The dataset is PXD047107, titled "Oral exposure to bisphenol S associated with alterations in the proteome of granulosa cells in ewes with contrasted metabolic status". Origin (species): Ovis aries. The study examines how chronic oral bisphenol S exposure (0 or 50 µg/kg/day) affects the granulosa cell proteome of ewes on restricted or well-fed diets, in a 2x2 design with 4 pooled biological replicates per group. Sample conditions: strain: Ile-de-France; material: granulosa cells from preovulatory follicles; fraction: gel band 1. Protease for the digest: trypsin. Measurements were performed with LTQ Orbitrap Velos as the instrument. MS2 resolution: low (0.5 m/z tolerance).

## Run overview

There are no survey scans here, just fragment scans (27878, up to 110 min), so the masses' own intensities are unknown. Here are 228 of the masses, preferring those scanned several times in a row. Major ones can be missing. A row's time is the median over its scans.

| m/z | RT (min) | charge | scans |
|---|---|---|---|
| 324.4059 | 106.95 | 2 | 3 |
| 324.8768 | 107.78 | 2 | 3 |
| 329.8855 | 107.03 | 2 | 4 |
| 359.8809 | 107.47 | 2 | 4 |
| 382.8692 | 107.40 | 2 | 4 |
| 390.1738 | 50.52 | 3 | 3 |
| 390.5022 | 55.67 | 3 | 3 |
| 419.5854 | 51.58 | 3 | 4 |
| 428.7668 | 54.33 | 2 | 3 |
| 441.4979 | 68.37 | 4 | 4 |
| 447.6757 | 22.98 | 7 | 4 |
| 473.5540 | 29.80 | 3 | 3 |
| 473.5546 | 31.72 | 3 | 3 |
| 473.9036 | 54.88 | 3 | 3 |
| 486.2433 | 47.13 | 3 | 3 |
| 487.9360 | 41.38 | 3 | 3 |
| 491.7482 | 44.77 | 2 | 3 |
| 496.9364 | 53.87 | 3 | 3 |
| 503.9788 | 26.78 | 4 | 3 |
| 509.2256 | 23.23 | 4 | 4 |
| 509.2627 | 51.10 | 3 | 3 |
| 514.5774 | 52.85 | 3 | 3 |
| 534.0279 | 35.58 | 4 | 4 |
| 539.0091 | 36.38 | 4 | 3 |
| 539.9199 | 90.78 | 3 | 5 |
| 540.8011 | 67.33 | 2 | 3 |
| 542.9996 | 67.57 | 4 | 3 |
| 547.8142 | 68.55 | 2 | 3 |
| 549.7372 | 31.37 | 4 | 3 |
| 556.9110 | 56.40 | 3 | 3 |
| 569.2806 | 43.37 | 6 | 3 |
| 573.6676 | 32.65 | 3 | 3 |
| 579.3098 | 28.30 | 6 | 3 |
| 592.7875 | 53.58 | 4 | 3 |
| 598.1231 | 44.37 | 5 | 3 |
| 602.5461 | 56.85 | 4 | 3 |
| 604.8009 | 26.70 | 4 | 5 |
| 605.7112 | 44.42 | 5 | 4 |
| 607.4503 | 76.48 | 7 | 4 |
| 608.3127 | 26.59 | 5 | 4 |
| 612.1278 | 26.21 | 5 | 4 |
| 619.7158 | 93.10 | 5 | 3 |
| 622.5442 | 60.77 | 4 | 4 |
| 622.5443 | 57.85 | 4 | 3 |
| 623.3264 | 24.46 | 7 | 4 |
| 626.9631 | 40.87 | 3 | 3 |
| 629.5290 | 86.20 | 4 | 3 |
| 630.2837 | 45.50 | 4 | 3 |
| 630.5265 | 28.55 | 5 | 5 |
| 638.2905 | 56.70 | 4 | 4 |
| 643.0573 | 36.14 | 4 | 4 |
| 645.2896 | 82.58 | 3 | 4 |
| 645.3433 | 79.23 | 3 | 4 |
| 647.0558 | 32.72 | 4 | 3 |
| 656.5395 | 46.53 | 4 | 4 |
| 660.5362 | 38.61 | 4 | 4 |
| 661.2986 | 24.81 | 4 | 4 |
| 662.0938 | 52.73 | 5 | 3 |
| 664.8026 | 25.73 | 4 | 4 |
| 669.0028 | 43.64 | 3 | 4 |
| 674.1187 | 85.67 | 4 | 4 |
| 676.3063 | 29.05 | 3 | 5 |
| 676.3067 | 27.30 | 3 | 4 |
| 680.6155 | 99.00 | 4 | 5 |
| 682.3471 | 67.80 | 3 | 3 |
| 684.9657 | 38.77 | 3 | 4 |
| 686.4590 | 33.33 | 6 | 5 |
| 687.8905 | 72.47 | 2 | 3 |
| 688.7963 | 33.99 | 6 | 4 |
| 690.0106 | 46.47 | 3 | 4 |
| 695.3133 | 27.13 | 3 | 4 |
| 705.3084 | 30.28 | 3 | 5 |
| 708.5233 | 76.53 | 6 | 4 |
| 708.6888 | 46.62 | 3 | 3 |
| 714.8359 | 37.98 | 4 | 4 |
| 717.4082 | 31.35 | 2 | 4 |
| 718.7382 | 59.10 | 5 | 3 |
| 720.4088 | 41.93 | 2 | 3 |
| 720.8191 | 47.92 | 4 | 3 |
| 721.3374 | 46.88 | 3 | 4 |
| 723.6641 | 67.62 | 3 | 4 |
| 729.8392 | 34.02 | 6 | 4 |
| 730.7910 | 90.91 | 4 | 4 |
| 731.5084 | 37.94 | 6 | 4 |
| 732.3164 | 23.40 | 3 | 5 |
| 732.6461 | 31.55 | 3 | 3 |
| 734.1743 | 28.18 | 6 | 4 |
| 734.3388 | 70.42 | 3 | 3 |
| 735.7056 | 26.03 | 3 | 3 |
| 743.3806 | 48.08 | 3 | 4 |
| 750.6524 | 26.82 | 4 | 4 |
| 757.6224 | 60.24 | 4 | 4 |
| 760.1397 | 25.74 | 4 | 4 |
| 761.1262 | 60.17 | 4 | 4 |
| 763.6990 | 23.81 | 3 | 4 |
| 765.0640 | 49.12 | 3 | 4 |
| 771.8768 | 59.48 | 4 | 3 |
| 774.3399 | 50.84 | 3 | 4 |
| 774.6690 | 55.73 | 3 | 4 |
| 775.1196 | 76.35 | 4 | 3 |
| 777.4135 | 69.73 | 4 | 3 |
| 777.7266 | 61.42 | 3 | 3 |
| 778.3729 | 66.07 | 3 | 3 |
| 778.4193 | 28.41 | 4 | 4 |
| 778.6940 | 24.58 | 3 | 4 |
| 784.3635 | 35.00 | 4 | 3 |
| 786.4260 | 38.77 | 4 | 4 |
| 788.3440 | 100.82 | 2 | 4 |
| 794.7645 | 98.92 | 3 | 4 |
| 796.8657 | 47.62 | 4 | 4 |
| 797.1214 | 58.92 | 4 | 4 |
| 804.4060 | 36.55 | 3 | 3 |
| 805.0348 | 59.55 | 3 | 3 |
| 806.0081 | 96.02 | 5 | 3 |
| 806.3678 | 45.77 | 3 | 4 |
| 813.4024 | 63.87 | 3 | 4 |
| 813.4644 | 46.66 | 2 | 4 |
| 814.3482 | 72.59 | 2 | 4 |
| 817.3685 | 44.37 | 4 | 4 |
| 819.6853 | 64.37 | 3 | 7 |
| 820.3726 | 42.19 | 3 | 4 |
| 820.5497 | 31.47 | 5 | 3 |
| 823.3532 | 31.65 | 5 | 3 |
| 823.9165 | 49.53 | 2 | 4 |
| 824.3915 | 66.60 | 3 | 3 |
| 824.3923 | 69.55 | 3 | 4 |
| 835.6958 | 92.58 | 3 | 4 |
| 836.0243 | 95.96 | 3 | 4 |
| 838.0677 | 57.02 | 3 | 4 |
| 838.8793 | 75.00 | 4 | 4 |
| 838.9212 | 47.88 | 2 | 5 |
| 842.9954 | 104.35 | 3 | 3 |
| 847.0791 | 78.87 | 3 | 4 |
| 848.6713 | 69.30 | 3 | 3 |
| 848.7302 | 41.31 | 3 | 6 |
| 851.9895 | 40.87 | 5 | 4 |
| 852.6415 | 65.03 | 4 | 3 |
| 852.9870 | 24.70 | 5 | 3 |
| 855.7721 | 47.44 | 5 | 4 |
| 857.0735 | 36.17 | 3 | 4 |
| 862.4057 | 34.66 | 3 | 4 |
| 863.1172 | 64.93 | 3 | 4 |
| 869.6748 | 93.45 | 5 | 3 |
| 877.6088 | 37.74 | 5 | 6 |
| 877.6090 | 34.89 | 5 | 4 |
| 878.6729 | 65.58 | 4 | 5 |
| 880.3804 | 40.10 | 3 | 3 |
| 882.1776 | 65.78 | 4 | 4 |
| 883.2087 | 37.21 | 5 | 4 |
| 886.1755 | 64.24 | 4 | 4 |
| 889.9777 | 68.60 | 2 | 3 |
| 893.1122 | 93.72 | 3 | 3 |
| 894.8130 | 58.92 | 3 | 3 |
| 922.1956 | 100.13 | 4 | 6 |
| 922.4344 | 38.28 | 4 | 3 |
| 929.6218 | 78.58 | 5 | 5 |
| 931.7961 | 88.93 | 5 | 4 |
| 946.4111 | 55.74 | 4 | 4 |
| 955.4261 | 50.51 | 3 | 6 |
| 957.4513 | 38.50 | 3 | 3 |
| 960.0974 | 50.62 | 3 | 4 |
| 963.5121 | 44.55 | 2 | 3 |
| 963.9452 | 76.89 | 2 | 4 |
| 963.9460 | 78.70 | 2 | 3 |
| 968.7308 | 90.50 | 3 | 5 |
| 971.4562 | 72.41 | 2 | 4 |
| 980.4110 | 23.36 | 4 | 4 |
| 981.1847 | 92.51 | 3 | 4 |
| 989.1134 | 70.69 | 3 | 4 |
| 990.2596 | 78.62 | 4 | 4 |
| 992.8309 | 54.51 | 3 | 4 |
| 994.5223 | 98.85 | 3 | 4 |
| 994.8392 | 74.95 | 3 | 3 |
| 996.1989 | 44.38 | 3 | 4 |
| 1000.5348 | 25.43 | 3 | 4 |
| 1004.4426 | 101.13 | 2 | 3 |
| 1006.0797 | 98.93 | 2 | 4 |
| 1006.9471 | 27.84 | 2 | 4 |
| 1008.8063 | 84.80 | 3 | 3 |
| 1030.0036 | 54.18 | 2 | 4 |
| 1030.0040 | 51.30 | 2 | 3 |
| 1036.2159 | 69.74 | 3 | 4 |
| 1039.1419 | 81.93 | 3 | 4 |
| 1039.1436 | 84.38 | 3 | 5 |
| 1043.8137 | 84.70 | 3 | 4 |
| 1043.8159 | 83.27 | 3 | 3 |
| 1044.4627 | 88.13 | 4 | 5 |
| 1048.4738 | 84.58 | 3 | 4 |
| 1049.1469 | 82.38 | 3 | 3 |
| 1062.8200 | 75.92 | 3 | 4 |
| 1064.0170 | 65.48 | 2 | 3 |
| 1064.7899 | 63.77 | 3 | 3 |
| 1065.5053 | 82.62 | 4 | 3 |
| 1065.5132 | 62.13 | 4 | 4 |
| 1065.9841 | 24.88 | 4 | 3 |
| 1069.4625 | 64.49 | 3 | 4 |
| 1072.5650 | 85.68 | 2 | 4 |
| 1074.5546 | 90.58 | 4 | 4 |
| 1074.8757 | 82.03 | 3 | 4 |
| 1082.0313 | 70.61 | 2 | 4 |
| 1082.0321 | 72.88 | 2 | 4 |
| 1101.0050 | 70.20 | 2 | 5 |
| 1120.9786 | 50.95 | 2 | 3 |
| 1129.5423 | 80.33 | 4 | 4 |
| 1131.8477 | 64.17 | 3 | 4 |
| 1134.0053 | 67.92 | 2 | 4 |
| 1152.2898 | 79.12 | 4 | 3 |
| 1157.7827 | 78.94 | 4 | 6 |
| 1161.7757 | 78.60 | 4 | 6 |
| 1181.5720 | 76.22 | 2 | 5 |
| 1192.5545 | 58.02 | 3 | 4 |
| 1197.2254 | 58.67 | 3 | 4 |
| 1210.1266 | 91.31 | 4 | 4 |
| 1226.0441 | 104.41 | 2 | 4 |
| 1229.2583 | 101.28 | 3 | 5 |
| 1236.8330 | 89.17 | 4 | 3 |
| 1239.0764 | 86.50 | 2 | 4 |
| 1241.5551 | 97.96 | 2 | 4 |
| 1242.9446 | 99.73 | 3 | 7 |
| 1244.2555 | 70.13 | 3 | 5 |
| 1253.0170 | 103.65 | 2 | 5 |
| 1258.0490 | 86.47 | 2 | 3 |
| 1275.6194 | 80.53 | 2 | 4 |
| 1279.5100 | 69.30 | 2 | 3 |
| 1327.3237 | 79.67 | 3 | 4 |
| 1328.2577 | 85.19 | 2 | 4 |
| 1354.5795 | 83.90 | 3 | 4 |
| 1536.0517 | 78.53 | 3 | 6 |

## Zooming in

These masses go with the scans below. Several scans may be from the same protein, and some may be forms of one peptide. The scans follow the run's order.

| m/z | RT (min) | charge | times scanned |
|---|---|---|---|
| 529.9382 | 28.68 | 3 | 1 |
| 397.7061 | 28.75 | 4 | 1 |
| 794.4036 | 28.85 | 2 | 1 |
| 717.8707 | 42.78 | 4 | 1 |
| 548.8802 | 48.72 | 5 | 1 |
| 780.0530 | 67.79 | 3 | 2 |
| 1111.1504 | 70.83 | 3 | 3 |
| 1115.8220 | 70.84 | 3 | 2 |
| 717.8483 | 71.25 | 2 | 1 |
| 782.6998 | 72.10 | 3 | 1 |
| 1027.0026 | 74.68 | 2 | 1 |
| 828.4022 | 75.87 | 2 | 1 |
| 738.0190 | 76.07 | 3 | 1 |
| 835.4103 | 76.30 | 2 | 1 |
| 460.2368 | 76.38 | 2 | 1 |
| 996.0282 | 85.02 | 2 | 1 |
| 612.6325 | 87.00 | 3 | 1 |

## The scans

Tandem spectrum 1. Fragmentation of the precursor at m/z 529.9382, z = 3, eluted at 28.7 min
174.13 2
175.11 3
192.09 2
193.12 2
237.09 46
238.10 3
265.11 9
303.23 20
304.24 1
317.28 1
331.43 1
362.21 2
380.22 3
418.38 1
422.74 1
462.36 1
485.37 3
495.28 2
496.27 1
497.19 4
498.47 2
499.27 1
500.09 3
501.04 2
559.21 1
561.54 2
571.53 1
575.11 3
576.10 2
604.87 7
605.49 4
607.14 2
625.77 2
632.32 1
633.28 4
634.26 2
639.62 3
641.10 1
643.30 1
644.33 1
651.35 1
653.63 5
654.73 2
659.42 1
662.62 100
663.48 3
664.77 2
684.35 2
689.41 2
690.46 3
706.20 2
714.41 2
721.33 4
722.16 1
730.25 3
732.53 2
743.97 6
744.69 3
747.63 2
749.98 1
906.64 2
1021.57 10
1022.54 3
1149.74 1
Best hit: TYDSEFLVSKDKR
Confidence: 0.99
Other possibilities: -
Peak assignments: 175.11: y1, 303.23: y2, 633.28: y5, 561.54: y9++, 604.87: y10++, 662.62: y11++, 743.97: y12++, 265.11: b2, 380.22: b3, 237.09: a2, 634.26: y5 isotope

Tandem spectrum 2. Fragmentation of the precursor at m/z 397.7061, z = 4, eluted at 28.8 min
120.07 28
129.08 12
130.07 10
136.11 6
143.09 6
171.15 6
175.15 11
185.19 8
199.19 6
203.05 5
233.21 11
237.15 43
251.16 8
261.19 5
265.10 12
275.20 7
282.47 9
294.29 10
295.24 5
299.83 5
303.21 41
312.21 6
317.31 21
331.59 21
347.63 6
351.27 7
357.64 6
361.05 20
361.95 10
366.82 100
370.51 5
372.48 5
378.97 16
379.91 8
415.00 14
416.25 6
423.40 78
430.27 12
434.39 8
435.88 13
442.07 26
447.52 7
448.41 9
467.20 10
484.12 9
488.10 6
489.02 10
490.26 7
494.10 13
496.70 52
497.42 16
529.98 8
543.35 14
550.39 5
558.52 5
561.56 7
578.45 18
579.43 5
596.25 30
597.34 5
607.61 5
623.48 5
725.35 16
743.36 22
Same neutral mass as scan 1, in a different charge state and at about the same time. The peaks in common include that scan's b2, y1, y2 and y9++.
Best hit: TYDSEFLVSKDKR
Confidence: 0.99
Other possibilities: -
Peak assignments: 175.15: y1, 303.21: y2, 317.31: y5++, 366.82: y6++, 423.40: y7++, 561.56: y9++, 265.10: b2, 467.20: b4, 596.25: b5, 743.36: b6, 237.15: a2, 496.70: y8++ or y12+++, 120.07: Imm-F, 136.11: Imm-Y, 597.34: b5 isotope

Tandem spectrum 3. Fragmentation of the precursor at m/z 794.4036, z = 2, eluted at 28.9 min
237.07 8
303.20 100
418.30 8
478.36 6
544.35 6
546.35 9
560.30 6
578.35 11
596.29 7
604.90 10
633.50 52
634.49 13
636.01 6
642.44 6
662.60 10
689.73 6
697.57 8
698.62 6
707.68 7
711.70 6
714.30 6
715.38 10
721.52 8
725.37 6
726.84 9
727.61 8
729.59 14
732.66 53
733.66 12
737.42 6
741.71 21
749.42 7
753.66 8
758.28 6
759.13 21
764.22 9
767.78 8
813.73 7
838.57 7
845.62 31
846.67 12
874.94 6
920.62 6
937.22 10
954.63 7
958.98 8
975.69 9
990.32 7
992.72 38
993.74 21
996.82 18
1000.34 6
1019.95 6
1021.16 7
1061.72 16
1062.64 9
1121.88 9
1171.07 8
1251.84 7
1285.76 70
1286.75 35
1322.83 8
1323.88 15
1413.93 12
Same neutral mass as scan 1, at another charge and at about the same time. Shared peaks include that scan's y2, y5, y10++ and y11++.
Best hit: TYDSEFLVSKDKR
Confidence: 0.99
Other possibilities: -
Peak assignments: 303.20: y2, 418.30: y3, 546.35: y4, 633.50: y5, 732.66: y6, 845.62: y7, 992.72: y8, 1121.88: y9, 604.90: y10++, 1323.88: y11, 662.60: y11++, 596.29: b5, 1285.76: b11, 1413.93: b12, 975.69: y8-NH3, 578.35: b5-H2O, 725.37: b6-H2O, 838.57: b7-H2O, 634.49: y5 isotope, 733.66: y6 isotope, 846.67: y7 isotope, 993.74: y8 isotope, 1286.75: b11 isotope

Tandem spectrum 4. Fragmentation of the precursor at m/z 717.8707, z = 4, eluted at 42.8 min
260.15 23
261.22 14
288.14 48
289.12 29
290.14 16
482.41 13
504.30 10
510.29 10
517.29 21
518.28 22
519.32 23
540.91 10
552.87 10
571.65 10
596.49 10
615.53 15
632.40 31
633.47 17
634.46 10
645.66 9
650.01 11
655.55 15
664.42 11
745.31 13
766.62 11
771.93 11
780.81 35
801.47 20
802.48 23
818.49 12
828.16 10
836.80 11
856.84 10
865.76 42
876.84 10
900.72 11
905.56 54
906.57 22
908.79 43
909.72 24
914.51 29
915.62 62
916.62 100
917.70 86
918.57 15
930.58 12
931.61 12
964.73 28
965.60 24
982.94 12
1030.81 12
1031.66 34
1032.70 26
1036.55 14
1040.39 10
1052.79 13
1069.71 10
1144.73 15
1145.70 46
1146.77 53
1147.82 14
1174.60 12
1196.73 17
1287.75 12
Best hit: KIFTNDADFSGITNDHKPAVSQVVHK
Confidence: 0.99
Other possibilities: -
Peak assignments: 482.41: y4, 964.73: y9, 615.53: y11++, 780.81: y14++, 865.76: y16++, 982.94: y18++, 1040.39: y19++, 905.56: b8, 1196.73: b11, 655.55: b12++ or y18+++, 906.57: b8 isotope

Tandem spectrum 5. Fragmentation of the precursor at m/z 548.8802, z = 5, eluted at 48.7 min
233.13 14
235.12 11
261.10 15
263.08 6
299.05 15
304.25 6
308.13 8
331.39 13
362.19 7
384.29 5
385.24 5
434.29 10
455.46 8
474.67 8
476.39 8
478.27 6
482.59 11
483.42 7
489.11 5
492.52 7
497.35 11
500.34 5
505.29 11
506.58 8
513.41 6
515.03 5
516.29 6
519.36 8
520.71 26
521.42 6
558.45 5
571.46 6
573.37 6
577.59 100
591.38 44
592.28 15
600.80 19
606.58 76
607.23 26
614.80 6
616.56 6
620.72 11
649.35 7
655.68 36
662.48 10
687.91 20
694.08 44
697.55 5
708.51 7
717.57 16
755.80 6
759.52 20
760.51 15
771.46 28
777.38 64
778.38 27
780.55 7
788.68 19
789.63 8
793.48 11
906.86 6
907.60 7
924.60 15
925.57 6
Relative to scan 4, this peptide measures about 128.09 Da lighter. The peaks in common include that scan's y4 and y14++. Shifted by that mass: that scan's b8 to 777.38 (b7 here).
Best hit: IFTNDADFSGITNDHKPAVSQVVHK
Confidence: 0.99
Other possibilities: -
Peak assignments: 482.59: y4, 697.55: y6, 780.55: y14++, 577.59: y16+++, 606.58: y17+++, 655.68: y18+++, 694.08: y19+++, 717.57: y20+++, 261.10: b2, 362.19: b3, 476.39: b4, 591.38: b5, 662.48: b6, 777.38: b7, 924.60: b8, 573.37: b5-H2O, 759.52: b7-H2O, 592.28: b5 isotope, 778.38: b7 isotope, 925.57: b8 isotope

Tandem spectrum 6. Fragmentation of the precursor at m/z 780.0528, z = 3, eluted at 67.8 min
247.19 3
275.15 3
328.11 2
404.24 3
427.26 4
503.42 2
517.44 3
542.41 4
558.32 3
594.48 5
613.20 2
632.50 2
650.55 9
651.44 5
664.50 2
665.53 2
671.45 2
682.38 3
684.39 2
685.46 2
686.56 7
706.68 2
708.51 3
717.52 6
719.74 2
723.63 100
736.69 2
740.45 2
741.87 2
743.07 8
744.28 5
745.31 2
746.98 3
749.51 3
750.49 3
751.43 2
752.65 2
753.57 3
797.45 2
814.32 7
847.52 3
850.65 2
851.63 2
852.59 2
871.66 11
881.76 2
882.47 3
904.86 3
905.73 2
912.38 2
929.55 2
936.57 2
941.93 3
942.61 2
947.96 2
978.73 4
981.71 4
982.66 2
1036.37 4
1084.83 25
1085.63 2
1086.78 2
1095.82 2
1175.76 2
Best hit: GIPDDVDAALALPAHSYN(+0.98)GRER
Confidence: 0.95
Other possibilities: -
Peak assignments: 517.44: y4, 632.50: y5, 882.47: y7, 650.55: y11++, 686.56: y12++, 743.07: y13++, 871.66: y16++, 978.73: y18++, 1084.83: y20++, 723.63: y20+++

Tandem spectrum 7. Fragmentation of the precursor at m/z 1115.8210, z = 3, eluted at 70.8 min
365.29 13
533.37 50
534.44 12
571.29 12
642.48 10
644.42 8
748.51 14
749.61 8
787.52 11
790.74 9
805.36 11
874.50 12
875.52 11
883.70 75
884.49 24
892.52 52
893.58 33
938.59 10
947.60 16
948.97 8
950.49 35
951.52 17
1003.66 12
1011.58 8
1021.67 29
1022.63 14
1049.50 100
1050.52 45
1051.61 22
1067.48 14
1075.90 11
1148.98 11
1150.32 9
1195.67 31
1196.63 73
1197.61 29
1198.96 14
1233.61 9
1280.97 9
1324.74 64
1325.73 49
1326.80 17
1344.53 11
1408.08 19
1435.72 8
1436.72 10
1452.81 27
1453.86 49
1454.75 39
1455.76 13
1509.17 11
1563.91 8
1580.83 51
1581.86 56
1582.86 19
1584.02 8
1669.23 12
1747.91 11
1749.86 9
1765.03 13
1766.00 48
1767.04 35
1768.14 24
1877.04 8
Best hit: GNHYWEYVFQQQPSQEEC(+71.04)EGSSQPAAFK
Confidence: 0.90
Other possibilities: -
Peak assignments: 365.29: y3, 533.37: y5, 748.51: y7, 892.52: y9, 1021.67: y10, 1195.67: y11, 1453.86: y13, 1581.86: y14, 1766.00: y16, 883.70: y16++, 1148.98: y20++, 1198.96: y21++, 787.52: b6, 950.49: b7, 1049.50: b8, 1196.63: b9, 1452.81: b11, 1580.83: b12, 1765.03: b14, 644.42: y6-NH3, 1003.66: y10-H2O, 1436.72: y13-NH3, 1877.04: y17-NH3, 1011.58: y18++ or b16++, 1075.90: y19++ or b17++, 1324.74: y12 or b10, 1435.72: b11-NH3 or y13-H2O, 1747.91: y16-H2O or b14-NH3, 534.44: y5 isotope, 749.61: y7 isotope, 893.58: y9 isotope, 951.52: b7 isotope, 1022.63: y10 isotope, 1050.52: b8 isotope, 1197.61: b9 isotope, 1454.75: y13 isotope, 1582.86: y14 isotope, 1767.04: y16 isotope

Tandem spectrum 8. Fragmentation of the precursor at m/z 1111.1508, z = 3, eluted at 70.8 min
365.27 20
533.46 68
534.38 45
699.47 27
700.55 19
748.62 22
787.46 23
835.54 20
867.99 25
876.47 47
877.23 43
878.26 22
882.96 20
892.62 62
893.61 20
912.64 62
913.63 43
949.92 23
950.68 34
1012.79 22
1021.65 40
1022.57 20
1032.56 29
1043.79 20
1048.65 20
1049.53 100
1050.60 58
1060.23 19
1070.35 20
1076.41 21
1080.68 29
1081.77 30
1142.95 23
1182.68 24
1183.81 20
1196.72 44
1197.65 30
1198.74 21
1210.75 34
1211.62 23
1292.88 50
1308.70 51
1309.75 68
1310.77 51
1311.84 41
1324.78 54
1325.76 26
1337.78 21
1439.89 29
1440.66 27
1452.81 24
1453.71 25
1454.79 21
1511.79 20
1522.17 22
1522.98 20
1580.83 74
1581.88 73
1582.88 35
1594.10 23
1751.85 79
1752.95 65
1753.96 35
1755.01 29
Relative to scan 7, this peptide measures about 14.01 Da lighter. The peaks in common include scan 7's b8, b9, b11, y3, y5, y7, y9 and y10. Moved by the same mass, divided by the ion's charge: that scan's y16 to 1751.85, y16++ to 876.47.
Best hit: GNHYWEYVFQQQPSQEEC(+57.02)EGSSQPAAFK
Confidence: 0.99
Other possibilities: -
Peak assignments: 365.27: y3, 533.46: y5, 748.62: y7, 835.54: y8, 892.62: y9, 1021.65: y10, 1751.85: y16, 876.47: y16++, 1337.78: y23++, 787.46: b6, 950.68: b7, 1049.53: b8, 1196.72: b9, 1324.78: b10, 1452.81: b11, 882.96: b14++, 1076.41: b17++, 1292.88: b21++, 1182.68: y21-H2O++, 1032.56: b8-NH3, 1439.89: y13 or b24-H2O++, 1580.83: b12 or y26++, 893.61: y9 isotope, 1022.57: y10 isotope, 1050.60: b8 isotope, 1197.65: b9 isotope, 1325.76: b10 isotope, 1453.71: b11 isotope, 1752.95: y16 isotope

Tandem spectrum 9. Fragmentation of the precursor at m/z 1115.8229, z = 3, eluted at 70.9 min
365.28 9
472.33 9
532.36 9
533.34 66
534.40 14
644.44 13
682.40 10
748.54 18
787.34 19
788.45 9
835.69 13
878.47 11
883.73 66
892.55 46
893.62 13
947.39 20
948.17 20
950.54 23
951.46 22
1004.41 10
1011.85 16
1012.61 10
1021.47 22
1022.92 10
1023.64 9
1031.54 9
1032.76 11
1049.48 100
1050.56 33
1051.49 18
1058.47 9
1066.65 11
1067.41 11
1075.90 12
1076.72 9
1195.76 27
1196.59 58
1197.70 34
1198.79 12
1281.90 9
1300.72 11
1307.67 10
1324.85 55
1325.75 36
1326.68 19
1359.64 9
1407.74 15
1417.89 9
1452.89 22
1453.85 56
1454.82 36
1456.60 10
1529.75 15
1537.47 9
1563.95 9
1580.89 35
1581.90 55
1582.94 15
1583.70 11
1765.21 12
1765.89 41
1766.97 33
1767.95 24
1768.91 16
Same precursor as scan 7 and at about the same time. Recurring here: scan 7's y5, y7, y9, y11, y13, y14, y16 and y16++.
Best hit: GNHYWEYVFQQQPSQEEC(+71.04)EGSSQPAAFK
Confidence: 0.90
Other possibilities: -
Peak assignments: 365.28: y3, 533.34: y5, 748.54: y7, 835.69: y8, 892.55: y9, 1195.76: y11, 1453.85: y13, 1581.90: y14, 1765.89: y16, 883.73: y16++, 1075.90: y19++, 472.33: b4, 787.34: b6, 950.54: b7, 1049.48: b8, 1196.59: b9, 1452.89: b11, 1580.89: b12, 644.44: y6-NH3, 1031.54: b8-H2O, 947.39: b15++ or y17++, 1011.85: y18++ or b16++, 1307.67: b10-NH3 or y12-NH3, 1324.85: y12 or b10, 534.40: y5 isotope, 788.45: b6 isotope, 893.62: y9 isotope, 1050.56: b8 isotope, 1197.70: b9 isotope, 1454.82: y13 isotope, 1582.94: y14 isotope, 1766.97: y16 isotope

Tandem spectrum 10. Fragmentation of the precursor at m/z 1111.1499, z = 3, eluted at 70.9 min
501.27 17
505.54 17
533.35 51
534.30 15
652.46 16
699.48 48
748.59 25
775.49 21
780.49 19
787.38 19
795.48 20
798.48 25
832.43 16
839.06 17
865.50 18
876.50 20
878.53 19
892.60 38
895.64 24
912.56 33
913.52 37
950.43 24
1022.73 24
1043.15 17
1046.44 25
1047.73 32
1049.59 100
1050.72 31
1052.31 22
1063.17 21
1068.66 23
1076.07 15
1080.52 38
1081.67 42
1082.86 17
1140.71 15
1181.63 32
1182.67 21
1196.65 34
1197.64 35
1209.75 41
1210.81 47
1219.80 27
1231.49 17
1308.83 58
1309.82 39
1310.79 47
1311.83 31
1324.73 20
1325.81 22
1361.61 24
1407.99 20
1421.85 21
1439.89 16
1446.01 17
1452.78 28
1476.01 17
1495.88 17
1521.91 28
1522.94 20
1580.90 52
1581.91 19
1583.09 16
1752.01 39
Same precursor as scan 8 and at about the same time. Shared peaks include that scan's b10, b11, b17++, y5, y7, y9, y16 and y16++.
Best hit: GNHYWEYVFQQQPSQEEC(+57.02)EGSSQPAAFK
Confidence: 0.99
Other possibilities: -
Peak assignments: 533.35: y5, 748.59: y7, 892.60: y9, 1181.63: y11, 1310.79: y12, 1752.01: y16, 876.50: y16++, 1068.66: y19++, 787.38: b6, 950.43: b7, 1049.59: b8, 1196.65: b9, 1324.73: b10, 1452.78: b11, 1076.07: b17++, 775.49: y14-H2O++, 1421.85: y24-H2O++ or y13-H2O, 1439.89: b24-H2O++ or y13, 1580.90: y26++ or b12, 534.30: y5 isotope, 1050.72: b8 isotope, 1182.67: y11 isotope, 1311.83: y12 isotope

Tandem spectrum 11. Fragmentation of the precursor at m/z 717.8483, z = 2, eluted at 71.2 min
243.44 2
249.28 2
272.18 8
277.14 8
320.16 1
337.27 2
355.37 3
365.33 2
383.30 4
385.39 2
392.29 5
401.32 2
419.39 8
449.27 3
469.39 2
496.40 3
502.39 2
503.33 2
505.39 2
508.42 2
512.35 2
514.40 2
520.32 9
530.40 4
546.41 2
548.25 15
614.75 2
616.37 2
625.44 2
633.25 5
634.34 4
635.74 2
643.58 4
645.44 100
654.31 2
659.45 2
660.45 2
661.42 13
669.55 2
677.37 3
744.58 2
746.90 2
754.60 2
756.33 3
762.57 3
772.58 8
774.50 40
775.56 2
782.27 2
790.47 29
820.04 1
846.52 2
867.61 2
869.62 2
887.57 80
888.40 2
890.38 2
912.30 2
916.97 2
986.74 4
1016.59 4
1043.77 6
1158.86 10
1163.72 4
Best hit: FEDGVLEPEFPR
Confidence: 0.99
Other possibilities: -
Peak assignments: 272.18: y2, 419.39: y3, 645.44: y5, 774.50: y6, 887.57: y7, 986.74: y8, 1043.77: y9, 1158.86: y10, 277.14: b2, 392.29: b3, 449.27: b4, 661.42: b6, 790.47: b7, 1016.59: b9, 1163.72: b10, 401.32: y3-H2O, 772.58: b7-H2O, 249.28: a2, 520.32: a5, 762.57: a7, 548.25: b5 or y4, 775.56: y6 isotope, 888.40: y7 isotope

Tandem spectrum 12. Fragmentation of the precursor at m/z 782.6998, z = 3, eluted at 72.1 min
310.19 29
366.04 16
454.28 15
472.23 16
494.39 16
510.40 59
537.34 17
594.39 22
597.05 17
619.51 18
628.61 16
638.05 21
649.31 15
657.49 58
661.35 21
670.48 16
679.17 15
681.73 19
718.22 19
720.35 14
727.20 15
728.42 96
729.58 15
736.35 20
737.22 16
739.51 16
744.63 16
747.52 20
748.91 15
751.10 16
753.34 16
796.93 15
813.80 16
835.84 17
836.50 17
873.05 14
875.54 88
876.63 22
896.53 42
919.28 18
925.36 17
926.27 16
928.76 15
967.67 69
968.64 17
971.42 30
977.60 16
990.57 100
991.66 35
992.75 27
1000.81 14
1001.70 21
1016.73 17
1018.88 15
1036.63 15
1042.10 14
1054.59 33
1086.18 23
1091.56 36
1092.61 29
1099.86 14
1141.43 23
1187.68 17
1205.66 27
Best hit: GTSVDDHALASSNTDFAFSLYK
Confidence: 0.99
Other possibilities: -
Peak assignments: 310.19: y2, 510.40: y4, 657.49: y5, 728.42: y6, 875.54: y7, 990.57: y8, 1091.56: y9, 1205.66: y10, 1001.70: y18++, 896.53: b9, 967.67: b10, 1054.59: b11, 1141.43: b12, 628.61: b13++, 679.17: b14++, 736.35: b15++, 919.28: b18++, 1018.88: b20++, 1187.68: y10-H2O, 619.51: b13-H2O++, 729.58: y6 isotope, 876.63: y7 isotope, 968.64: b10 isotope, 991.66: y8 isotope, 1092.61: y9 isotope

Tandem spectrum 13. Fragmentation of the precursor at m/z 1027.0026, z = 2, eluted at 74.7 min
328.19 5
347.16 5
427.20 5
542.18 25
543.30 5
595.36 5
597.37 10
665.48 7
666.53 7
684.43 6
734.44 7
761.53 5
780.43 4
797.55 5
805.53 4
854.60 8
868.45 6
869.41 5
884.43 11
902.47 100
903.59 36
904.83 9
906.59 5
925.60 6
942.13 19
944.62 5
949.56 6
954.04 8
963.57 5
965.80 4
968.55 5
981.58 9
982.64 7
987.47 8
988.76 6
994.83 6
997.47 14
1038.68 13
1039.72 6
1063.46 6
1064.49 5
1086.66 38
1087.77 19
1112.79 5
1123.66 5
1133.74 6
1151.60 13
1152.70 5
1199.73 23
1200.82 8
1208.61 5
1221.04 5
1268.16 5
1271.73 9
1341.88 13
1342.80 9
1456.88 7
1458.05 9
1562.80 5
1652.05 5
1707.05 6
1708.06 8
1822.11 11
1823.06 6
Best hit: GIPDDVDAALALPAHSYN(+0.98)GR
Confidence: 0.95
Other possibilities: -
Peak assignments: 347.16: y3, 734.44: y6, 805.53: y7, 902.47: y8, 1086.66: y10, 1199.73: y11, 1341.88: y13, 942.13: y18++, 854.60: b9, 1038.68: b11, 1151.60: b12, 1707.05: b17, 1822.11: b18, 997.47: y9-H2O, 949.56: b10-H2O, 1133.74: b12-H2O, 684.43: a7, 1123.66: a12, 597.37: y5 or b6, 884.43: y8-H2O or y17-H2O++, 903.59: y8 isotope, 1039.72: b11 isotope, 1087.77: y10 isotope, 1152.70: b12 isotope, 1200.82: y11 isotope, 1342.80: y13 isotope, 1823.06: b18 isotope

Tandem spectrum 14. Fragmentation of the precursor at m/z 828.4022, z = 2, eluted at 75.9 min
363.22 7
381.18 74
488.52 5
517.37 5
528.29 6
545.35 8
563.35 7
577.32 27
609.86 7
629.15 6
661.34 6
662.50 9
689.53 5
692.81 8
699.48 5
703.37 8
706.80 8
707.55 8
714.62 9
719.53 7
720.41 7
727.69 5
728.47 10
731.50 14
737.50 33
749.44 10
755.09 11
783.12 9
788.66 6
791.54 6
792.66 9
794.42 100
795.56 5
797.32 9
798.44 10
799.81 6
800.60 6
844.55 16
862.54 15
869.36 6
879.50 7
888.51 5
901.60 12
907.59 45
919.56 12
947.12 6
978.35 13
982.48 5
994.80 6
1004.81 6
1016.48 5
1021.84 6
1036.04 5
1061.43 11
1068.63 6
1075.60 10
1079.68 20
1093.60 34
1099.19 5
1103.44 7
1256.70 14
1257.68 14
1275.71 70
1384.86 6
Best hit: SIAQYWLGC(+57.02)PVPGHA
Confidence: 0.99
Other possibilities: -
Peak assignments: 381.18: y4, 577.32: y6, 737.50: y7, 794.42: y8, 907.59: y9, 1093.60: y10, 1256.70: y11, 1384.86: y12, 692.81: y12++, 728.47: y13++, 563.35: b5, 749.44: b6, 862.54: b7, 919.56: b8, 1079.68: b9, 1275.71: b11, 363.22: y4-H2O, 1075.60: y10-H2O, 545.35: b5-H2O, 731.50: b6-H2O, 844.55: b7-H2O, 901.60: b8-H2O, 795.56: y8 isotope

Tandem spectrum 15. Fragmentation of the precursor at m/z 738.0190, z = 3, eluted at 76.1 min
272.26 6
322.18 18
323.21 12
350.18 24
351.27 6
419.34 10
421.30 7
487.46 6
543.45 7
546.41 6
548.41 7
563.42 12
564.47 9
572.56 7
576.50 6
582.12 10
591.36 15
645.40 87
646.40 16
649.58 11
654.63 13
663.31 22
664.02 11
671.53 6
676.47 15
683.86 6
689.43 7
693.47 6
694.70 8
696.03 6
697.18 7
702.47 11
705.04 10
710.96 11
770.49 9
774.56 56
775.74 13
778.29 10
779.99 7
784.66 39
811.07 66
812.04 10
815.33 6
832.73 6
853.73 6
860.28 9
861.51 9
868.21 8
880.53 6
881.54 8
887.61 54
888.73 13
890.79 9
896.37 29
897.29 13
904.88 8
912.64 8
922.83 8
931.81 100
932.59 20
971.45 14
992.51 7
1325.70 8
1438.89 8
Compared with scan 11, this peptide measures about 777.35 Da heavier. Shared peaks include that scan's y2, y3, y5, y6 and y7. Shifted by that mass: scan 11's b6 to 1438.89 (b12 here).
Best hit: GSQYWRFEDGVLEPEFPR
Confidence: 0.90
Other possibilities: -
Peak assignments: 272.26: y2, 419.34: y3, 548.41: y4, 645.40: y5, 774.56: y6, 887.61: y7, 778.29: b6, 1325.70: b11, 663.31: b11++, 1438.89: b12, 784.66: b13++, 576.50: b9-H2O++, 654.63: b11-H2O++, 710.96: b12-H2O++, 646.40: y5 isotope, 775.74: y6 isotope, 888.73: y7 isotope

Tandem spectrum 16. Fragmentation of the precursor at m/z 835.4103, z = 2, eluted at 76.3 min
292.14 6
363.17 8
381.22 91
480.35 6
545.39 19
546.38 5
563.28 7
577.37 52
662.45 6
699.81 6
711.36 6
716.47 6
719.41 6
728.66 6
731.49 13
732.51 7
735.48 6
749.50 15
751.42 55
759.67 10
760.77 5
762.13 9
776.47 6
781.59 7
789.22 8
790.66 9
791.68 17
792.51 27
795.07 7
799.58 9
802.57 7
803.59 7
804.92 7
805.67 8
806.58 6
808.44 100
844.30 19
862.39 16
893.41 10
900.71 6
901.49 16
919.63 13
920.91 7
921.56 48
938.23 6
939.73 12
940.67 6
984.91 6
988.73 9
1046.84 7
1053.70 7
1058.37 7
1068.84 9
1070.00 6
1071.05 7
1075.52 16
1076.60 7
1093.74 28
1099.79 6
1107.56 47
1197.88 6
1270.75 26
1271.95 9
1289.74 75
Relative to scan 14, the neutral mass is about 14.02 Da heavier. Shared peaks include that scan's b5, b6, b7, b8, y4 and y6. Shifted by that mass: scan 14's b9 to 1093.74, b11 to 1289.74, y7 to 751.42, y8 to 808.44, y9 to 921.56.
Best hit: SIAQYWLGC(+71.04)PVPGHA
Confidence: 0.90
Other possibilities: -
Peak assignments: 381.22: y4, 480.35: y5, 577.37: y6, 751.42: y7, 808.44: y8, 921.56: y9, 1107.56: y10, 1270.75: y11, 735.48: y13++, 563.28: b5, 749.50: b6, 862.39: b7, 919.63: b8, 1093.74: b9, 1289.74: b11, 363.17: y4-H2O, 545.39: b5-H2O, 731.49: b6-H2O, 901.49: b8-H2O, 1075.52: b9-H2O, 1271.95: y11 isotope

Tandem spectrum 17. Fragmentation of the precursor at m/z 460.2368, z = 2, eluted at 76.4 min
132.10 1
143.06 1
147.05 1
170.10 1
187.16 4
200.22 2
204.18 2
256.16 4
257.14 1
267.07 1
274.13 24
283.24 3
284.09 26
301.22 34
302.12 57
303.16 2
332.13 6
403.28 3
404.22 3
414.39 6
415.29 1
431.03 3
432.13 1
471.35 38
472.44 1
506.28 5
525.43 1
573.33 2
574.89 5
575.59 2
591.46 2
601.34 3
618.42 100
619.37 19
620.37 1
Best hit: DWFGLPGK
Confidence: 0.99
Other possibilities: -
Peak assignments: 301.22: y3, 414.39: y4, 471.35: y5, 618.42: y6, 302.12: b2, 506.28: b4, 619.37: b5, 187.16: y2-NH3, 283.24: y3-H2O, 284.09: b2-H2O, 274.13: a2, 415.29: y4 isotope, 472.44: y5 isotope, 620.37: b5 isotope

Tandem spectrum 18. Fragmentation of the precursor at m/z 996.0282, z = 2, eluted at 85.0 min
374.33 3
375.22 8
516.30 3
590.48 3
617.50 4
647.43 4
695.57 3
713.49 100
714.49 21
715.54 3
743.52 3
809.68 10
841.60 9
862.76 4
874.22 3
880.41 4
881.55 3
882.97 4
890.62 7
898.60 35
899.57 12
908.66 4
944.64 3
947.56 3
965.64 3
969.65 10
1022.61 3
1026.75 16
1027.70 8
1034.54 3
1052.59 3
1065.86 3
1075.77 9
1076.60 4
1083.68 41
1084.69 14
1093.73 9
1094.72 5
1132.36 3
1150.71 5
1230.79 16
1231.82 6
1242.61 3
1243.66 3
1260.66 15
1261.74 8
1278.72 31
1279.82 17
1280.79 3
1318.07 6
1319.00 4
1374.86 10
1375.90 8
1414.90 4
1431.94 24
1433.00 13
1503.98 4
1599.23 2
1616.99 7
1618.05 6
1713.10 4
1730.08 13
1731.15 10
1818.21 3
Best hit: LLFWGGSFGGAGQPQLISR
Confidence: 0.99
Other possibilities: -
Peak assignments: 375.22: y3, 713.49: y6, 841.60: y7, 898.60: y8, 969.65: y9, 1026.75: y10, 1083.68: y11, 1230.79: y12, 1374.86: y14, 1431.94: y15, 809.68: y16++, 882.97: y17++, 374.33: b3, 617.50: b5, 908.66: b8, 965.64: b9, 1022.61: b10, 1093.73: b11, 1150.71: b12, 1278.72: b13, 1503.98: b15, 1616.99: b16, 1730.08: b17, 695.57: y6-H2O, 1414.90: y15-NH3, 743.52: b7-H2O, 890.62: b8-H2O, 947.56: b9-H2O, 1075.77: b11-H2O, 1260.66: b13-H2O, 1713.10: b17-NH3, 714.49: y6 isotope, 899.57: y8 isotope, 1027.70: y10 isotope, 1076.60: b11-H2O isotope, 1084.69: y11 isotope, 1094.72: b11 isotope, 1231.82: y12 isotope, 1279.82: b13 isotope, 1433.00: y15 isotope, 1731.15: b17 isotope

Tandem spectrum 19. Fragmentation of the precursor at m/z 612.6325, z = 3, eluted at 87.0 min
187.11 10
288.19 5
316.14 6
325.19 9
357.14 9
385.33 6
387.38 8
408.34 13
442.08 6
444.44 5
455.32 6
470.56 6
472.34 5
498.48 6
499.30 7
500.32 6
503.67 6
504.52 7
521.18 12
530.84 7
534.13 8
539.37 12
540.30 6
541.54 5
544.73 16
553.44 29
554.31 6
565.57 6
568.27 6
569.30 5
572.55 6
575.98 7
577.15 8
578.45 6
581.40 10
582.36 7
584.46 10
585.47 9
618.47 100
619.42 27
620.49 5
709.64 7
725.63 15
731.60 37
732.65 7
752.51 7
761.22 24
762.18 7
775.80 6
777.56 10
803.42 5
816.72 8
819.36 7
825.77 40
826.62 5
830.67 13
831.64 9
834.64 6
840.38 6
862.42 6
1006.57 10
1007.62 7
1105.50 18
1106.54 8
Best hit: DAEAFYASEVLPINFK and a sodium ion in place of a proton (+21.982 Da), position not fixed by the fragments
Confidence: 0.90
Other possibilities: -
Peak assignments: 408.34: y3, 521.18: y4, 618.47: y5, 731.60: y6, 830.67: y7, 725.63: y12++, 761.22: y13++, 825.77: y14++, 187.11: b2, 316.14: b3, 387.38: b4, 1006.57: b9, 1105.50: b10, 553.44: b10++, 288.19: a3, 619.42: y5 isotope, 732.65: y6 isotope, 1007.62: b9 isotope, 1106.54: b10 isotope

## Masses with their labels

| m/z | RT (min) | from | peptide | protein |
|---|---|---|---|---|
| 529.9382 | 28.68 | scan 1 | TYDSEFLVSKDKR | Uncharacterized protein (A0AC11BDH1) |
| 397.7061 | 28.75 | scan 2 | TYDSEFLVSKDKR | Uncharacterized protein (A0AC11BDH1) |
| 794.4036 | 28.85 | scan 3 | TYDSEFLVSKDKR | Uncharacterized protein (A0AC11BDH1) |
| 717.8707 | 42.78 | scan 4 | KIFTNDADFSGITNDHKPAVSQVVHK | Uncharacterized protein (A0AC11BDH1) |
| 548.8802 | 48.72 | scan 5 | IFTNDADFSGITNDHKPAVSQVVHK | Uncharacterized protein (A0AC11BDH1) |
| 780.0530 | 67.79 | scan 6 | GIPDDVDAALALPAHSYN(+0.98)GRER | Uncharacterized protein (A0A6P7EIG0) |
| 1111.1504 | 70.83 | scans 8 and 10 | GNHYWEYVFQQQPSQEEC(+57.02)EGSSQPAAFK | Uncharacterized protein (A0A6P7EIG0) |
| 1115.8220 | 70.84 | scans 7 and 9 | GNHYWEYVFQQQPSQEEC(+71.04)EGSSQPAAFK | Uncharacterized protein (A0A6P7EIG0) |
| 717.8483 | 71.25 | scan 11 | FEDGVLEPEFPR | Uncharacterized protein (A0A6P7EIG0) |
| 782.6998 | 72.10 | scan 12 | GTSVDDHALASSNTDFAFSLYK | Uncharacterized protein (A0AC11BDH1) |
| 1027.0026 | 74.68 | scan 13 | GIPDDVDAALALPAHSYN(+0.98)GR | Uncharacterized protein (A0A6P7EIG0) |
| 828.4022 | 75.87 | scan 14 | SIAQYWLGC(+57.02)PVPGHA | Uncharacterized protein (A0A6P7EIG0) |
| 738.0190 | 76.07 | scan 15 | GSQYWRFEDGVLEPEFPR | Uncharacterized protein (A0A6P7EIG0) |
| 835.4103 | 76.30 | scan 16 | SIAQYWLGC(+71.04)PVPGHA | Uncharacterized protein (A0A6P7EIG0) |
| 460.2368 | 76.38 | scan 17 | DWFGLPGK | Uncharacterized protein (A0A6P7EIG0) |
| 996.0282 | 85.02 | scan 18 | LLFWGGSFGGAGQPQLISR | Uncharacterized protein (A0A6P7EIG0) |
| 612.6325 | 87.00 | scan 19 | DAEAFYASEVLPINFK and a sodium ion in place of a proton (+21.982 Da), position not fixed by the fragments | Uncharacterized protein (A0AC11BDH1) |

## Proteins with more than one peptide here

- Scans 1, 2, 3, 4, 5, 12 and 19: 5 peptides of Uncharacterized protein (A0AC11BDH1). These scans cover residues 97-118, 212-227, 282-294 and 390-415 of its 475 residues.
- Scans 6, 7, 8, 9, 10, 11, 13, 14, 15, 16, 17 and 18: 8 peptides of Uncharacterized protein (JEQ12_003274, A0A6P7EIG0). These scans cover residues 217-234, 242-263, 269-296, 312-338 and 461-475 of its 475 residues.